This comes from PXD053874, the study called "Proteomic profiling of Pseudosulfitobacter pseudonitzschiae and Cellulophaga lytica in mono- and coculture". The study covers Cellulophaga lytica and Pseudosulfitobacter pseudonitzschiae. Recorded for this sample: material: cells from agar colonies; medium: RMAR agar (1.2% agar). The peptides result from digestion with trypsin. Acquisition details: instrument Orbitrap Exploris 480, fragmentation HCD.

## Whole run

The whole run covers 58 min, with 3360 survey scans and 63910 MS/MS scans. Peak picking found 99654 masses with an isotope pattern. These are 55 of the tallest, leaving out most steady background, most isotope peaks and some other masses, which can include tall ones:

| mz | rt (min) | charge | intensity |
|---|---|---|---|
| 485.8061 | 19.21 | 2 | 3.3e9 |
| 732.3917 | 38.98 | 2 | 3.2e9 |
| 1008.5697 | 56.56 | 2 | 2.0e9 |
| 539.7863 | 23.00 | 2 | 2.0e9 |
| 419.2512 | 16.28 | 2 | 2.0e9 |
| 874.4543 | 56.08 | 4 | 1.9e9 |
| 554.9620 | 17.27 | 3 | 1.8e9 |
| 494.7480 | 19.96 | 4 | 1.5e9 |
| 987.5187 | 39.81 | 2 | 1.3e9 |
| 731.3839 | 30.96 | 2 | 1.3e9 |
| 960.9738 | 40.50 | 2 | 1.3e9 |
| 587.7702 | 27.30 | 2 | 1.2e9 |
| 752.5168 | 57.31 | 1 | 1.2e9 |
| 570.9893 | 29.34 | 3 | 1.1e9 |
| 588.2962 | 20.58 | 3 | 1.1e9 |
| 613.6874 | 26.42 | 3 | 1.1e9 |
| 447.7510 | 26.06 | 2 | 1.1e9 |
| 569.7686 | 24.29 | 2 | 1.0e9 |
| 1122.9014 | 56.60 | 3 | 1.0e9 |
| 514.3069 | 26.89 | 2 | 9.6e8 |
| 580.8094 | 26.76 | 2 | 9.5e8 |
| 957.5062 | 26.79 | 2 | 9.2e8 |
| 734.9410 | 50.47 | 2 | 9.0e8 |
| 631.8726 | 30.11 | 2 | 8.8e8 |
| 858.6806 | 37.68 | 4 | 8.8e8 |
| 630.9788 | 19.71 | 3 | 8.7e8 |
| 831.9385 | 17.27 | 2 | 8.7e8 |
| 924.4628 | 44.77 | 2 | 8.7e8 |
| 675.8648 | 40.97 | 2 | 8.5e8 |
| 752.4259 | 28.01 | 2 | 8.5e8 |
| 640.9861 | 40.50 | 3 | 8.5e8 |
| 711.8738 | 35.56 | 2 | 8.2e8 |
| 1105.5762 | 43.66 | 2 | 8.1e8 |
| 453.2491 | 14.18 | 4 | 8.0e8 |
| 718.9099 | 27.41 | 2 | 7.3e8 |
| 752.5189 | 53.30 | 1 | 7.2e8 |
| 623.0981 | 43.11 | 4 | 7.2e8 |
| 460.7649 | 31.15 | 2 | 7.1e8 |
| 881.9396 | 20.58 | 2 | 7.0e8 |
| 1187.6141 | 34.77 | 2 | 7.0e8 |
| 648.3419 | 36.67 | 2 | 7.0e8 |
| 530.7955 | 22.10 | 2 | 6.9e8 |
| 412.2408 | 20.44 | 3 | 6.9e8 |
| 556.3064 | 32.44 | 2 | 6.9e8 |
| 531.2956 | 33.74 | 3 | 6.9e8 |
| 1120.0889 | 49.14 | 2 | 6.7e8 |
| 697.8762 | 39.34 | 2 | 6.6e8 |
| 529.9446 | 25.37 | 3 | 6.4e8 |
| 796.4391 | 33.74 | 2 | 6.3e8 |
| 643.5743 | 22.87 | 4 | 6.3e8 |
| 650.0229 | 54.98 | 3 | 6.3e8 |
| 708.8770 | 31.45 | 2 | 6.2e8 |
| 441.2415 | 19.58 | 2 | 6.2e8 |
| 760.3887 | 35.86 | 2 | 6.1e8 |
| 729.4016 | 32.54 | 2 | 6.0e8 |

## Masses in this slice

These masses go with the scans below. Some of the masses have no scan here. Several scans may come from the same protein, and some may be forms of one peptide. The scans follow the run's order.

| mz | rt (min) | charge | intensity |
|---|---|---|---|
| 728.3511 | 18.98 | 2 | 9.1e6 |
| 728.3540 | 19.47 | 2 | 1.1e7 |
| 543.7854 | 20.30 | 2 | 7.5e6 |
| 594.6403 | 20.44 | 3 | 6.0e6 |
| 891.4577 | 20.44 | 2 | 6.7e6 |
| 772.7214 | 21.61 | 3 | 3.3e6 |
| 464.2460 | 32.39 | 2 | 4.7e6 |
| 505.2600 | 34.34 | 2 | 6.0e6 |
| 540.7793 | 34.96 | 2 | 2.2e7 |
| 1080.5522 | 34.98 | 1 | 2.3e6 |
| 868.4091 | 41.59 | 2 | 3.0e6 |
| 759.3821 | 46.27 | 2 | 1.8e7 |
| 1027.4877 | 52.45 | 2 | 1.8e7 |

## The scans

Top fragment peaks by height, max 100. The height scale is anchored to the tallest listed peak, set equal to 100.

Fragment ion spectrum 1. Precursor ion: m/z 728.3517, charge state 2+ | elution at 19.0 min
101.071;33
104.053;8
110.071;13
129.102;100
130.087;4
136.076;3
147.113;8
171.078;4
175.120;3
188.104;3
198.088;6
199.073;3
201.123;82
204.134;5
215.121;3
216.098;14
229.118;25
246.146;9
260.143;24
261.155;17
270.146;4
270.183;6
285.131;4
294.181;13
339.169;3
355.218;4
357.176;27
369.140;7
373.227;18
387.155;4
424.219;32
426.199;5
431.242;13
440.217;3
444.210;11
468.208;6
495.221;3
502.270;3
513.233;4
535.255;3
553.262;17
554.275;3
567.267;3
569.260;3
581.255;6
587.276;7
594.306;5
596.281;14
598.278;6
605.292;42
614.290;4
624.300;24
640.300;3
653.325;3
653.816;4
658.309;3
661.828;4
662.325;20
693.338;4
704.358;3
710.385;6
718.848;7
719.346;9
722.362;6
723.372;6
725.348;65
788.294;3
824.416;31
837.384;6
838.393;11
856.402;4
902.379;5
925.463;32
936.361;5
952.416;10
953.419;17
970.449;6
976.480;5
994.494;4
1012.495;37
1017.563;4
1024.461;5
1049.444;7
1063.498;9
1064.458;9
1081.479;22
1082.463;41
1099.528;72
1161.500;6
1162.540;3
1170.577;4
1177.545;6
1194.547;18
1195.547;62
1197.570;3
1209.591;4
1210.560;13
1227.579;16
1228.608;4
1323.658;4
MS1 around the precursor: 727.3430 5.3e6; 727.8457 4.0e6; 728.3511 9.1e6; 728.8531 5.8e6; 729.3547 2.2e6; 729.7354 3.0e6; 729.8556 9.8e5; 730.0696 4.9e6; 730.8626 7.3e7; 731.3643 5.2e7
Top hit: DIQSSTVTAEYGGK
Assignment confidence: secure, 99%
Peak identities: [(129.102, "y1-H2O"), (201.123, "a2"), (1099.528, "y11"), (725.348, "y7"), (1195.547, "b11"), (605.292, "y12-H2O++"), (1012.495, "y10"), (101.071, "immonium Q"), (925.463, "y9"), (424.219, "y4"), (824.416, "y8"), (357.176, "b3"), (229.118, "b2"), (624.300, "y6"), (662.325, "y13-NH3++"), (261.155, "y3"), (553.262, "y5"), (1227.579, "y12"), (216.098, "QS internal"), (1210.560, "y12-NH3"), (444.210, "b4"), (719.346, "p-H2O++"), (147.113, "y1"), (198.088, "QS-H2O internal"), (1177.545, "b11-H2O"), (426.199, "b4-H2O"), (204.134, "y2"), (130.087, "y1-NH3"), (661.828, "y13-H2O++"), (513.233, "b5-H2O"), (188.104, "QS-CO internal"), (535.255, "y5-H2O"), (136.076, "immonium Y"), (339.169, "b3-H2O")]
Probably co-isolated: MKIDEDQYHFK [z=2] - b2 260.143, y2 294.181, b3 373.227, y3 431.242, y4 594.306, y5 722.362, y6 837.384, y9 1194.547

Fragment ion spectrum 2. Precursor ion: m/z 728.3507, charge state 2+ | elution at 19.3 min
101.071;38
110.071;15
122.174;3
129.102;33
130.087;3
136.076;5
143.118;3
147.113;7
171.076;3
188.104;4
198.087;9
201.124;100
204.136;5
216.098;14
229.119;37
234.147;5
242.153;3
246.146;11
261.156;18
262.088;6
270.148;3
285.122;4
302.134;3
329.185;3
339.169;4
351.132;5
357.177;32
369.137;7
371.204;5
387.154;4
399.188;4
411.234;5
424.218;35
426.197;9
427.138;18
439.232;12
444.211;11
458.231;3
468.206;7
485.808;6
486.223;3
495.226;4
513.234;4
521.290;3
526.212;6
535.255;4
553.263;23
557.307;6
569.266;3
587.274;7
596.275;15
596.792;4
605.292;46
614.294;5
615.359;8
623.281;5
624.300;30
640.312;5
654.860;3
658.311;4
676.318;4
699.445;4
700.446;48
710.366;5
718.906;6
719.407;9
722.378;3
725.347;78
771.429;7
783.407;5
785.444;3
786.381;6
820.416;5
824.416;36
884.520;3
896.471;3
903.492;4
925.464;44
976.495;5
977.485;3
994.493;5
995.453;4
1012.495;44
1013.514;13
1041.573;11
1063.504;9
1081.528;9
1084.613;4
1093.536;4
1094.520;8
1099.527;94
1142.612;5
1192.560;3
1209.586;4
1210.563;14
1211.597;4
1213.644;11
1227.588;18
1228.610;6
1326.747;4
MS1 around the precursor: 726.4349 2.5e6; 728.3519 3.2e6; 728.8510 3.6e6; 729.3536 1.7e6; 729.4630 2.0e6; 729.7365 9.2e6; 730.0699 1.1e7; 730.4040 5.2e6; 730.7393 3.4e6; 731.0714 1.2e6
The same precursor as scan 1 and at about the same time. The peaks in common include scan 1's y5, y6, y7, y8, y9, y10, y11 and y12.
Top hit: DIQSSTVTAEYGGK
Assignment confidence: secure, 99%
Peak identities: [(201.124, "a2"), (1099.527, "y11"), (725.347, "y7"), (605.292, "y12-H2O++"), (1012.495, "y10"), (925.464, "y9"), (101.071, "immonium Q"), (229.119, "b2"), (824.416, "y8"), (424.218, "y4"), (129.102, "y1-H2O"), (357.177, "b3"), (624.300, "y6"), (553.263, "y5"), (1227.588, "y12"), (261.156, "y3"), (216.098, "QS internal"), (1210.563, "y12-NH3"), (444.211, "b4"), (198.087, "QS-H2O internal"), (426.197, "b4-H2O"), (147.113, "y1"), (994.493, "y10-H2O"), (136.076, "immonium Y"), (204.136, "y2"), (614.294, "y12++"), (339.169, "b3-H2O"), (188.104, "QS-CO internal"), (1209.586, "y12-H2O"), (513.234, "b5-H2O"), (535.255, "y5-H2O"), (329.185, "a3"), (242.153, "IQ internal"), (302.134, "TAE internal"), (130.087, "y1-NH3")]

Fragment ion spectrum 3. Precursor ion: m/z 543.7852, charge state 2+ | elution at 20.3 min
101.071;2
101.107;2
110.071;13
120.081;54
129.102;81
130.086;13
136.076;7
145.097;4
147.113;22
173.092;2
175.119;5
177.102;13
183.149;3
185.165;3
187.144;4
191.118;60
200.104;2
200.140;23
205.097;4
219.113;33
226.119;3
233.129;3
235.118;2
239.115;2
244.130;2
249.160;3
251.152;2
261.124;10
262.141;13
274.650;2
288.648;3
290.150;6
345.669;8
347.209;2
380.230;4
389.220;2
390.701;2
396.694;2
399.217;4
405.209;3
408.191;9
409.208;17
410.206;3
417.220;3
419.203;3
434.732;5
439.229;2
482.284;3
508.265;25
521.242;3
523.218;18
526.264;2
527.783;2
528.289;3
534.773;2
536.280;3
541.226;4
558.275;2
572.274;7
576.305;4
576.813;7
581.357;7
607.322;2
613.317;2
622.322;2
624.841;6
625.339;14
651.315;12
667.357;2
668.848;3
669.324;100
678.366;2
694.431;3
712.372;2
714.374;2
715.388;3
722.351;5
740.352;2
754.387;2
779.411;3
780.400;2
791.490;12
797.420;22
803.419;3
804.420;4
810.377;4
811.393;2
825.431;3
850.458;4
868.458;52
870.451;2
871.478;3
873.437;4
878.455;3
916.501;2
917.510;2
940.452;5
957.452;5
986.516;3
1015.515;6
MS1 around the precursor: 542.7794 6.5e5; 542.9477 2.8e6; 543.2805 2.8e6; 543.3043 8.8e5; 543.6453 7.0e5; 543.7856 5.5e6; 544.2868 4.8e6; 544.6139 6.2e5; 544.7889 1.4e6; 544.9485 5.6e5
Top hit: AFAKPYFDK
Assignment confidence: secure, 99%
Peak identities: [(669.324, "y5"), (129.102, "y1-H2O"), (191.118, "a2"), (120.081, "immonium F"), (868.458, "y7"), (219.113, "b2"), (508.265, "y8++"), (200.140, "AK internal"), (797.420, "y6"), (147.113, "y1"), (523.218, "PYFD internal"), (409.208, "y3"), (262.141, "y2"), (130.086, "y1-NH3"), (651.315, "y5-H2O"), (261.124, "PY internal"), (408.191, "PYF internal"), (572.274, "y4"), (136.076, "immonium Y"), (1015.515, "y8"), (290.150, "b3"), (940.452, "b8"), (434.732, "y7++"), (399.217, "y6++"), (233.129, "PY-CO internal"), (825.431, "b7"), (779.411, "y6-H2O"), (244.130, "y2-H2O"), (678.366, "b6"), (390.701, "y6-NH3++"), (347.209, "FAK internal"), (780.400, "y6-NH3"), (101.107, "immonium K"), (534.773, "p-H2O++"), (389.220, "KPY internal")]

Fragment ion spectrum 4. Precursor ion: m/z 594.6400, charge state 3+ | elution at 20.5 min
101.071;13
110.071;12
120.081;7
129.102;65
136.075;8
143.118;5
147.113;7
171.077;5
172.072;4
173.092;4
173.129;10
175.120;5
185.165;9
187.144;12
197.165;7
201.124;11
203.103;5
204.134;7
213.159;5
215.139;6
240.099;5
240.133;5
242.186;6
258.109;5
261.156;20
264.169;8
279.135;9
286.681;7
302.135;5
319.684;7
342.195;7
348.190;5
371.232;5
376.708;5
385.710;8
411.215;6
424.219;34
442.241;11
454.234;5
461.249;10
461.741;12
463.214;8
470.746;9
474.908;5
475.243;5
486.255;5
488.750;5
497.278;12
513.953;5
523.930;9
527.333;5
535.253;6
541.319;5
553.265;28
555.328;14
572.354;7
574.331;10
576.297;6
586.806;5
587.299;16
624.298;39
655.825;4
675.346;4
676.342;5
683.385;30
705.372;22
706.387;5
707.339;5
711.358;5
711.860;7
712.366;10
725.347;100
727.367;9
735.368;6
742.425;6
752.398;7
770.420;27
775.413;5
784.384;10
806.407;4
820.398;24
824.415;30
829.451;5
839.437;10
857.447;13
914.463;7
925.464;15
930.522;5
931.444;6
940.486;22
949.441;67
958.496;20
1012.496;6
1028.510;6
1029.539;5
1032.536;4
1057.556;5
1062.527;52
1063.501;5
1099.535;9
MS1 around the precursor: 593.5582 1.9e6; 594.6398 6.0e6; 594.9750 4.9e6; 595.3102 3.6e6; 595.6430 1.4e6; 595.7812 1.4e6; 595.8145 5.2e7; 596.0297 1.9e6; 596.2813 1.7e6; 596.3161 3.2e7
Relative to scan 1, this peptide measures about 326.21 Da heavier. Shared peaks include scan 1's y4, y5, y6, y7, y8, y9, y10 and y11. Moved by the same mass: scan 1's b2 to 555.328 (b5 here), b3 to 683.385 (b6 here), b4 to 770.420 (b7 here).
Top hit: GIRDIQSSTVTAEYGGK
Assignment confidence: secure, 99%
Peak identities: [(725.347, "y7"), (129.102, "y1-H2O"), (624.298, "y6"), (424.219, "y4"), (824.415, "y8"), (683.385, "b6"), (553.265, "y5"), (770.420, "b7"), (940.486, "b9-H2O"), (958.496, "b9"), (261.156, "y3"), (925.464, "y9"), (555.328, "b5"), (857.447, "b8"), (101.071, "immonium Q"), (201.124, "TV internal"), (442.241, "b4"), (173.129, "TV-CO internal"), (839.437, "b8-H2O"), (470.746, "b9-H2O++"), (1099.535, "y11"), (136.075, "immonium Y"), (385.710, "b7++"), (342.195, "b6++"), (204.134, "y2"), (147.113, "y1"), (1012.496, "y10"), (742.425, "a7"), (535.253, "y5-H2O"), (527.333, "a5"), (376.708, "b7-H2O++"), (302.135, "TAE internal"), (829.451, "a8"), (1057.556, "b10"), (707.339, "y7-H2O"), (454.234, "y9-H2O++"), (143.118, "a2"), (806.407, "y15++"), (173.092, "TA internal")]

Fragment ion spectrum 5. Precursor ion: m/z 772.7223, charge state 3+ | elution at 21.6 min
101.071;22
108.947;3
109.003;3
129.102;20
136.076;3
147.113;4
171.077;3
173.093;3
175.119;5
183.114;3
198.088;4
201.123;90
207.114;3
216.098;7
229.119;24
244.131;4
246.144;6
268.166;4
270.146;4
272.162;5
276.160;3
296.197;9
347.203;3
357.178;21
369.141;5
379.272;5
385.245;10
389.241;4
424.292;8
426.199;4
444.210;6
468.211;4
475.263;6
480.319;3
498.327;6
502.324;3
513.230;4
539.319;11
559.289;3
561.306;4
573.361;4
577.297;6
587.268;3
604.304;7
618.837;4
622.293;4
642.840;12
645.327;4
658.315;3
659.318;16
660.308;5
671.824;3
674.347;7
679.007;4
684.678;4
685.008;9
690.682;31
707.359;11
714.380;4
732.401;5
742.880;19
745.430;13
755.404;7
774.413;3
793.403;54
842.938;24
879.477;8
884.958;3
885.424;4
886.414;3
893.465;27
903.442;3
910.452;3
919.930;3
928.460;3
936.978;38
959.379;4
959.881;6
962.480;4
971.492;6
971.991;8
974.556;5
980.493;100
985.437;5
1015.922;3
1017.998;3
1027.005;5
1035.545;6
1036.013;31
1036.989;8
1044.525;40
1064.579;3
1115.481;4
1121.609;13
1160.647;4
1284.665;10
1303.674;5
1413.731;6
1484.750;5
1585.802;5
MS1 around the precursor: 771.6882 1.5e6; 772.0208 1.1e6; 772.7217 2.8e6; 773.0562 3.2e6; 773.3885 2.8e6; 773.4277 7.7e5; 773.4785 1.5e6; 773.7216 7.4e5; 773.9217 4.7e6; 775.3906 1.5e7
Compared with scan 1, the neutral mass is about 860.46 Da heavier. Recurring here: that scan's b2, b3 and b4. Shifted by that mass: scan 1's y2 to 1064.579 (y9 here), y3 to 1121.609 (y10 here), y4 to 1284.665 (y11 here), y6 to 1484.750 (y13 here), y7 to 1585.802 (y14 here).
Top hit: DIQSSTVTAEYGGKFKEQATR
Assignment confidence: secure, 99%
Peak identities: [(980.493, "y18++"), (201.123, "a2"), (793.403, "y14++"), (1044.525, "y19++"), (936.978, "y17++"), (1036.013, "y19-NH3++"), (893.465, "y16++"), (842.938, "y15++"), (229.119, "b2"), (101.071, "immonium Q"), (357.178, "b3"), (742.880, "y13++"), (1121.609, "y10"), (642.840, "y11++"), (707.359, "y12++"), (1284.665, "y11"), (971.991, "y18-H2O++ iso1"), (879.477, "y7"), (216.098, "QS internal"), (604.304, "y5"), (475.263, "y4"), (444.210, "b4"), (971.492, "y18-H2O++"), (272.162, "VTA internal"), (1484.750, "y13"), (732.401, "y6"), (175.119, "y1"), (1585.802, "y14"), (198.088, "QS-H2O internal"), (426.199, "b4-H2O"), (885.424, "b9-H2O"), (561.306, "y10++"), (513.230, "b5-H2O"), (1064.579, "y9"), (886.414, "b9-NH3"), (928.460, "y17-NH3++"), (903.442, "b9"), (136.076, "immonium Y"), (173.093, "TA internal"), (347.203, "y3")]

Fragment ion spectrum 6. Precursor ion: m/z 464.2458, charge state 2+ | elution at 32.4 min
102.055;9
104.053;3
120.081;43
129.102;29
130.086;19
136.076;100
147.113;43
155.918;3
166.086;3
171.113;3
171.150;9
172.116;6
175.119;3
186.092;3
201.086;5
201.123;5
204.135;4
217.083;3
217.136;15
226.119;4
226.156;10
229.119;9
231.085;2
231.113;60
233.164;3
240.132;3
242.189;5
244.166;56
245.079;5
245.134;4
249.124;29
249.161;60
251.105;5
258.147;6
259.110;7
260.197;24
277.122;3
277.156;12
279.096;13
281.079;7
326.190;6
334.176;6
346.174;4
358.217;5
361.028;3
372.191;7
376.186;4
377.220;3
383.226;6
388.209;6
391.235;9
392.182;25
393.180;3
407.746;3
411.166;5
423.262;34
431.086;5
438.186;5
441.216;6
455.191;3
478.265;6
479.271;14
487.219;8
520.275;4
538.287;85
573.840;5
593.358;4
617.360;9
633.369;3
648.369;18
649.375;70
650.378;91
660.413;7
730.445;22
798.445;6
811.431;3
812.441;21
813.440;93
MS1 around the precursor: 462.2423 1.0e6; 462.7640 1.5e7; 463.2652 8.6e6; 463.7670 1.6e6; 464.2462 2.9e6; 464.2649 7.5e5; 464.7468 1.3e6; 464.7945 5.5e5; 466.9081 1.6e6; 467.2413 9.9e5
Top hit: EFLDYIK
Assignment confidence: secure, 99%
Peak identities: [(136.076, "immonium Y"), (538.287, "y4"), (120.081, "immonium F"), (147.113, "y1"), (423.262, "y3"), (249.124, "a2"), (129.102, "y1-H2O"), (392.182, "LDY internal"), (260.197, "y2"), (130.086, "y1-NH3"), (102.055, "a1"), (487.219, "b4-H2O"), (372.191, "b3-H2O"), (259.110, "b2-H2O"), (326.190, "y5++"), (798.445, "y6"), (242.189, "y2-H2O"), (520.275, "y4-H2O"), (376.186, "FLD internal"), (633.369, "y5-H2O"), (277.122, "b2")]
Probably co-isolated: IYGISFPK [z=2] - y2 244.166, b2 277.156, b3 334.176, y3 391.235, y4 478.265, y6 648.369, y7 811.431

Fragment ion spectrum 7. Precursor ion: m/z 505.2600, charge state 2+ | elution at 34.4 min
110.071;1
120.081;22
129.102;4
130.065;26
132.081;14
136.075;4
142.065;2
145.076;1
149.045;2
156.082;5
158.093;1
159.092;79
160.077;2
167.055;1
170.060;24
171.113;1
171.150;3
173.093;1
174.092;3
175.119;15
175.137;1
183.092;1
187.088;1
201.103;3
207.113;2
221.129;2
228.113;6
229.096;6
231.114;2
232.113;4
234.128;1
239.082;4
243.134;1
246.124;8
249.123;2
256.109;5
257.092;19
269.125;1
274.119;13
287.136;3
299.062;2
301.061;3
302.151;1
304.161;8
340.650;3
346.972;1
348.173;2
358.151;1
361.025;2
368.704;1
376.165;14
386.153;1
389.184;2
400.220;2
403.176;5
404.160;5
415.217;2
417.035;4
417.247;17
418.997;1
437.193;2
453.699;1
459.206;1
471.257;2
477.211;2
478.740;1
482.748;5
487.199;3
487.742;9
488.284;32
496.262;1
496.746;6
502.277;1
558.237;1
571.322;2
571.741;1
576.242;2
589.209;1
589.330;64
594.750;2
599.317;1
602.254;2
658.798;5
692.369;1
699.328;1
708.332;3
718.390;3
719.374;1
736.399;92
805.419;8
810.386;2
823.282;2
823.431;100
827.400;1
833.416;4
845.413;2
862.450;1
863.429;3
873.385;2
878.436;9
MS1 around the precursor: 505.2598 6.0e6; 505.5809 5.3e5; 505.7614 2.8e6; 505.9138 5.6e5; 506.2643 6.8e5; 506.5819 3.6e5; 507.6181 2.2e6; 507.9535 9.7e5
Top hit: WSFTALER
Assignment confidence: secure, 99%
Peak identities: [(823.431, "y7"), (736.399, "y6"), (159.092, "immonium W"), (589.330, "y5"), (488.284, "y4"), (120.081, "immonium F"), (417.247, "y3"), (175.119, "y1"), (274.119, "b2"), (246.124, "a2"), (304.161, "y2"), (805.419, "y7-H2O"), (496.746, "p-NH3++"), (256.109, "b2-H2O"), (403.176, "b3-H2O"), (718.390, "y6-H2O"), (287.136, "y2-NH3"), (400.220, "y3-NH3"), (221.129, "FT-CO internal"), (249.123, "FT internal"), (571.322, "y5-H2O"), (471.257, "y4-NH3"), (415.217, "TALE internal"), (231.114, "FT-H2O internal"), (173.093, "TA internal"), (719.374, "y6-NH3"), (368.704, "y6++"), (243.134, "LE internal"), (158.093, "y1-NH3")]

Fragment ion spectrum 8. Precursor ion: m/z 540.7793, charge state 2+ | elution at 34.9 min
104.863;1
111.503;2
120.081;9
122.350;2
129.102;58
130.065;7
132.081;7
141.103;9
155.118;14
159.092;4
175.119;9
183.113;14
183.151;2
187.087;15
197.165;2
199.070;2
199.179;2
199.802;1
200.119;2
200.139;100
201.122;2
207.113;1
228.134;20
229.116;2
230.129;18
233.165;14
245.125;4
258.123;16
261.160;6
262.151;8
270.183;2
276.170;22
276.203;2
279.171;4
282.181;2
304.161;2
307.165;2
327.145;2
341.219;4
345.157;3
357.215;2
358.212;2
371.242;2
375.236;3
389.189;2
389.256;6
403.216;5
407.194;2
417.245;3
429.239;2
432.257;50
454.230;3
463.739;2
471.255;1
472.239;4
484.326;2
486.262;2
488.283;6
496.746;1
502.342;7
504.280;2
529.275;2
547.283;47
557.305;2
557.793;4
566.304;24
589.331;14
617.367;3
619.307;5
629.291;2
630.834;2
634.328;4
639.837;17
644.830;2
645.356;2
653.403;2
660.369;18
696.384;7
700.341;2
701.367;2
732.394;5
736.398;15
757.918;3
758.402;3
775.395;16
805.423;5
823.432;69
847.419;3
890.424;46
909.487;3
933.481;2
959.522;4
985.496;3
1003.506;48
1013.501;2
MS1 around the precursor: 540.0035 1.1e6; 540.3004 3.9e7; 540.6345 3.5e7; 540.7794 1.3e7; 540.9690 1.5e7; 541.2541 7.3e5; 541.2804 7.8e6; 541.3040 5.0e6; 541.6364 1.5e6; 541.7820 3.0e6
Compared with scan 7, this peptide measures about 71.04 Da heavier. Recurring here: that scan's y1, y2, y3, y4, y5, y6 and y7. Moved by the same mass: scan 7's b2 to 345.157 (b3 here).
Top hit: AWSFTALER
Assignment confidence: secure, 99%
Peak identities: [(823.432, "y7"), (230.129, "a2"), (258.123, "b2"), (736.398, "y6"), (589.331, "y5"), (175.119, "y1"), (120.081, "immonium F"), (488.283, "y4"), (805.423, "y7-H2O"), (403.216, "y7-H2O++"), (159.092, "immonium W"), (417.245, "y3"), (345.157, "b3"), (304.161, "y2"), (407.194, "SFTA internal"), (327.145, "b3-H2O"), (471.255, "y4-NH3"), (496.746, "y8-NH3++")]
Probably co-isolated: NIIFKIDDIDGISR [z=3] - b2 228.134, y2 262.151, b3 341.219, y3 375.236, y4 432.257, y5 547.283, y6 660.369, y7 775.395, y8 890.424, b8 959.522, y9 1003.506

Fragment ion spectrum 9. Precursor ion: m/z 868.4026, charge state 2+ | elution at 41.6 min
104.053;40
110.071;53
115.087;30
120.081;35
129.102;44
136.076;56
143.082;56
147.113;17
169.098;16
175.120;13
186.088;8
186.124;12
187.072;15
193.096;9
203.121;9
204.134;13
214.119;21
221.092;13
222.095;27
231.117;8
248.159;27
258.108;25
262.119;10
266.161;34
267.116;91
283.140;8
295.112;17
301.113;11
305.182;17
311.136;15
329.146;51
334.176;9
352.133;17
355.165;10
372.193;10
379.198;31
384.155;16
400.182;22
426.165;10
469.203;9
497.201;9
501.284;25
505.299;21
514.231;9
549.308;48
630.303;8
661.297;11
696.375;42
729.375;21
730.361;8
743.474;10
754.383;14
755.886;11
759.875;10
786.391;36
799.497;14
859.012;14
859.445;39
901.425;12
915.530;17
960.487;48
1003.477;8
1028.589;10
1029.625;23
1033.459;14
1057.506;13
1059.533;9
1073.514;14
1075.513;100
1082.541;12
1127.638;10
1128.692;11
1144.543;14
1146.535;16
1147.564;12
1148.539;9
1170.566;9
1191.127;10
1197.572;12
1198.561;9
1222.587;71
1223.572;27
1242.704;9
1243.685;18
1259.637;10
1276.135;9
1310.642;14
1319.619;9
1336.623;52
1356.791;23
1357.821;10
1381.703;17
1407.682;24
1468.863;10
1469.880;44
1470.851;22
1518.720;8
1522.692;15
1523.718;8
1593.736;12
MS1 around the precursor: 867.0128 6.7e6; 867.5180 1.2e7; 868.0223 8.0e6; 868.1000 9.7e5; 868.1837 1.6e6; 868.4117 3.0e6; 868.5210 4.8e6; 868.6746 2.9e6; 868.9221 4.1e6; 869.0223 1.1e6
Top hit: AAADANFDTYFGLMTK
Assignment confidence: secure, 99%
Peak identities: [(1075.513, "y9"), (1222.587, "y10"), (143.082, "b2"), (136.076, "immonium Y"), (1336.623, "y11"), (329.146, "b4"), (960.487, "y8"), (549.308, "y5"), (129.102, "y1-H2O"), (696.375, "y6"), (104.053, "immonium M"), (859.445, "y7"), (120.081, "immonium F"), (379.198, "y3"), (115.087, "a2"), (248.159, "y2"), (258.108, "AAD internal"), (1407.682, "y12"), (400.182, "b5"), (214.119, "b3"), (147.113, "y1"), (311.136, "b4-H2O"), (1522.692, "y13"), (187.072, "AD internal"), (1057.506, "y9-H2O"), (186.124, "a3"), (1593.736, "y14"), (301.113, "DAN internal"), (661.297, "b7"), (262.119, "NF internal"), (514.231, "b6"), (497.201, "b6-NH3"), (186.088, "AN internal")]
Probably co-isolated: MYGYLYQNTDKNFTVLHALDGYDEISLTGK [z=4] - y2 204.134, b2 295.112, y3 305.182, b3 352.133, y5 505.299, y10 1082.541, y11 1197.572, y12 1310.642

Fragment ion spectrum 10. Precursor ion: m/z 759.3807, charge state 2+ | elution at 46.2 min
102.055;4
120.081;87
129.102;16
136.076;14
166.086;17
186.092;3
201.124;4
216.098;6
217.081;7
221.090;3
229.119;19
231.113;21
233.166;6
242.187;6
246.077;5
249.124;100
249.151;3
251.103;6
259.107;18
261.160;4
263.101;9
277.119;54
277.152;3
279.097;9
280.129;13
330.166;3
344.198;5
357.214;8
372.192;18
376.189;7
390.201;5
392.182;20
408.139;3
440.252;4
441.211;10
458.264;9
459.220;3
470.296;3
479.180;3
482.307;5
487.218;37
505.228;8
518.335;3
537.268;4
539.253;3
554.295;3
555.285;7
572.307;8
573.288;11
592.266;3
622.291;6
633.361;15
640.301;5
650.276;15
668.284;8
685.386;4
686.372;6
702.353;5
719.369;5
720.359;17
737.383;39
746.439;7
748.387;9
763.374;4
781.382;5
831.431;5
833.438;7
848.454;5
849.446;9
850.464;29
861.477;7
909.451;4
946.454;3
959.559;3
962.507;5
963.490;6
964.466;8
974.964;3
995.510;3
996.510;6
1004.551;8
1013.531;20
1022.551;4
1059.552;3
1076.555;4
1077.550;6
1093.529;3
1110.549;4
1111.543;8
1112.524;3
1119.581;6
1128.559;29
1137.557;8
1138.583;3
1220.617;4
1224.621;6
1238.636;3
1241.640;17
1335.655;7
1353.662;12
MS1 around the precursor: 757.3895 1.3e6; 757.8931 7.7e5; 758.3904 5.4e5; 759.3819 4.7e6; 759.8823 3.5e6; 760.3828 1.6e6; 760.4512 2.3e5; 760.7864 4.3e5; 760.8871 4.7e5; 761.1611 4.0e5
Against scan 6, this peptide measures about 590.27 Da heavier. Shared peaks include scan 6's b2. Moved by the same mass: that scan's y1 to 737.383 (y6 here), y2 to 850.464 (y7 here), y3 to 1013.531 (y8 here), y4 to 1128.559 (y9 here).
Top hit: EFLDYIKLDTNF
Assignment confidence: secure, 99%
Peak identities: [(249.124, "a2"), (120.081, "immonium F"), (277.119, "b2"), (737.383, "y6"), (487.218, "b4-H2O"), (1128.559, "y9"), (850.464, "y7"), (392.182, "LDY internal"), (1013.531, "y8"), (229.119, "LD internal"), (372.192, "b3-H2O"), (259.107, "b2-H2O"), (720.359, "y6-NH3"), (1241.640, "y10"), (166.086, "y1"), (650.276, "b5-H2O"), (136.076, "immonium Y"), (280.129, "y2"), (263.101, "y2-NH3"), (279.097, "DY internal"), (458.264, "KLDT internal"), (357.214, "KLD internal"), (505.228, "b4"), (1111.543, "y9-NH3"), (1004.551, "b8-H2O"), (1335.655, "b11-NH3"), (376.189, "FLD internal"), (217.081, "DT internal"), (833.438, "y7-NH3"), (216.098, "TN internal"), (233.166, "FL-CO internal"), (1119.581, "b9-H2O"), (251.103, "DY-CO internal"), (242.187, "IK internal"), (1224.621, "y10-NH3"), (996.510, "y8-NH3"), (781.382, "b6"), (719.369, "y6-H2O"), (390.201, "b3"), (763.374, "b6-H2O"), (102.055, "a1"), (261.160, "FL internal"), (1110.549, "y9-H2O"), (1022.551, "b8"), (1220.617, "b10-H2O"), (201.124, "LD-CO internal"), (470.296, "IKLD internal"), (592.266, "y5-NH3"), (518.335, "YIKL internal"), (539.253, "FLDY internal"), (995.510, "y8-H2O"), (330.166, "LDT internal"), (1238.636, "b10"), (479.180, "y4-NH3"), (277.152, "YI internal")]

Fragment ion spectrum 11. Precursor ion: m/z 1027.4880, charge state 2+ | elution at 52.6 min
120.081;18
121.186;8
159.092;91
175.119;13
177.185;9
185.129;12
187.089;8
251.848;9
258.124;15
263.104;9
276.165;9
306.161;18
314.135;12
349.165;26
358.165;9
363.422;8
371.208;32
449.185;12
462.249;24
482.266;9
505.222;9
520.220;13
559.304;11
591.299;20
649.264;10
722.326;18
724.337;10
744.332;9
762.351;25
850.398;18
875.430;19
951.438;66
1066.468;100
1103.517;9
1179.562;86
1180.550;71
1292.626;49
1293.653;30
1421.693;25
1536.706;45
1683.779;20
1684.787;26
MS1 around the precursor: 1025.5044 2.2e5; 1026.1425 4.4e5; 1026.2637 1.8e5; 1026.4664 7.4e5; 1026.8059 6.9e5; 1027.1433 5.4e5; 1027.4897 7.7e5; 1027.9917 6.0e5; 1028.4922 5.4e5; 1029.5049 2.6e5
Top hit: IAWFDELLDTQMEIC[+71.0371]R
Assignment confidence: probable, 90%
Peak identities: [(1066.468, "y8"), (159.092, "immonium W"), (1179.562, "y9"), (951.438, "y7"), (1292.626, "y10"), (1536.706, "y12"), (371.208, "b3"), (349.165, "y2"), (1684.787, "y13 iso1"), (762.351, "b6"), (1421.693, "y11"), (462.249, "y3"), (1683.779, "y13"), (591.299, "y4"), (875.430, "b7"), (850.398, "y6"), (722.326, "y5"), (120.081, "immonium F"), (258.124, "AW internal"), (520.220, "AWFD internal"), (175.119, "y1"), (185.129, "b2"), (449.185, "WFD internal"), (263.104, "FD internal"), (744.332, "b6-H2O")]

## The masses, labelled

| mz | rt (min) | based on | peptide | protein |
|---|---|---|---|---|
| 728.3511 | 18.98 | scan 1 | DIQSSTVTAEYGGK | folE |
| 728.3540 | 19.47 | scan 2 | DIQSSTVTAEYGGK | folE |
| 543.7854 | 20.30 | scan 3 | AFAKPYFDK | SnoaL-like domain-containing protein (F0R9R4) |
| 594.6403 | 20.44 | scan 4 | GIRDIQSSTVTAEYGGK | folE |
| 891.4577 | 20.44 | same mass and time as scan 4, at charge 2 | GIRDIQSSTVTAEYGGK | folE |
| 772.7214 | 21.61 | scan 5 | DIQSSTVTAEYGGKFKEQATR | folE |
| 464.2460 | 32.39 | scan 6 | EFLDYIK | folE |
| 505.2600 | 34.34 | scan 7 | WSFTALER | SnoaL-like domain-containing protein (F0R9R4) |
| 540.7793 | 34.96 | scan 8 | AWSFTALER | SnoaL-like domain-containing protein (F0R9R4) |
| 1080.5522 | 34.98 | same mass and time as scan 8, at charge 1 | AWSFTALER | SnoaL-like domain-containing protein (F0R9R4) |
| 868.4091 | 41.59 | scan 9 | AAADANFDTYFGLMTK | SnoaL-like domain-containing protein (F0R9R4) |
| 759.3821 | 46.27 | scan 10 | EFLDYIKLDTNF | folE |
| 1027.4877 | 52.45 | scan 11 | IAWFDELLDTQMEIC[+71.0371]R | SnoaL-like domain-containing protein (F0R9R4) |

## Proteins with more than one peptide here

- Scans 1, 2, 4, 5, 6 and 10: 5 peptides of GTP cyclohydrolase 1 (folE, F0RGD1). These scans cover residues 190-213 and 215-226 of its 226 residues.
- Scans 3, 7, 8, 9 and 11: 5 peptides of SnoaL-like domain-containing protein (Celly_1572, F0R9R4). These scans cover residues 34-49, 69-77, 80-88 and 98-113 of its 162 residues.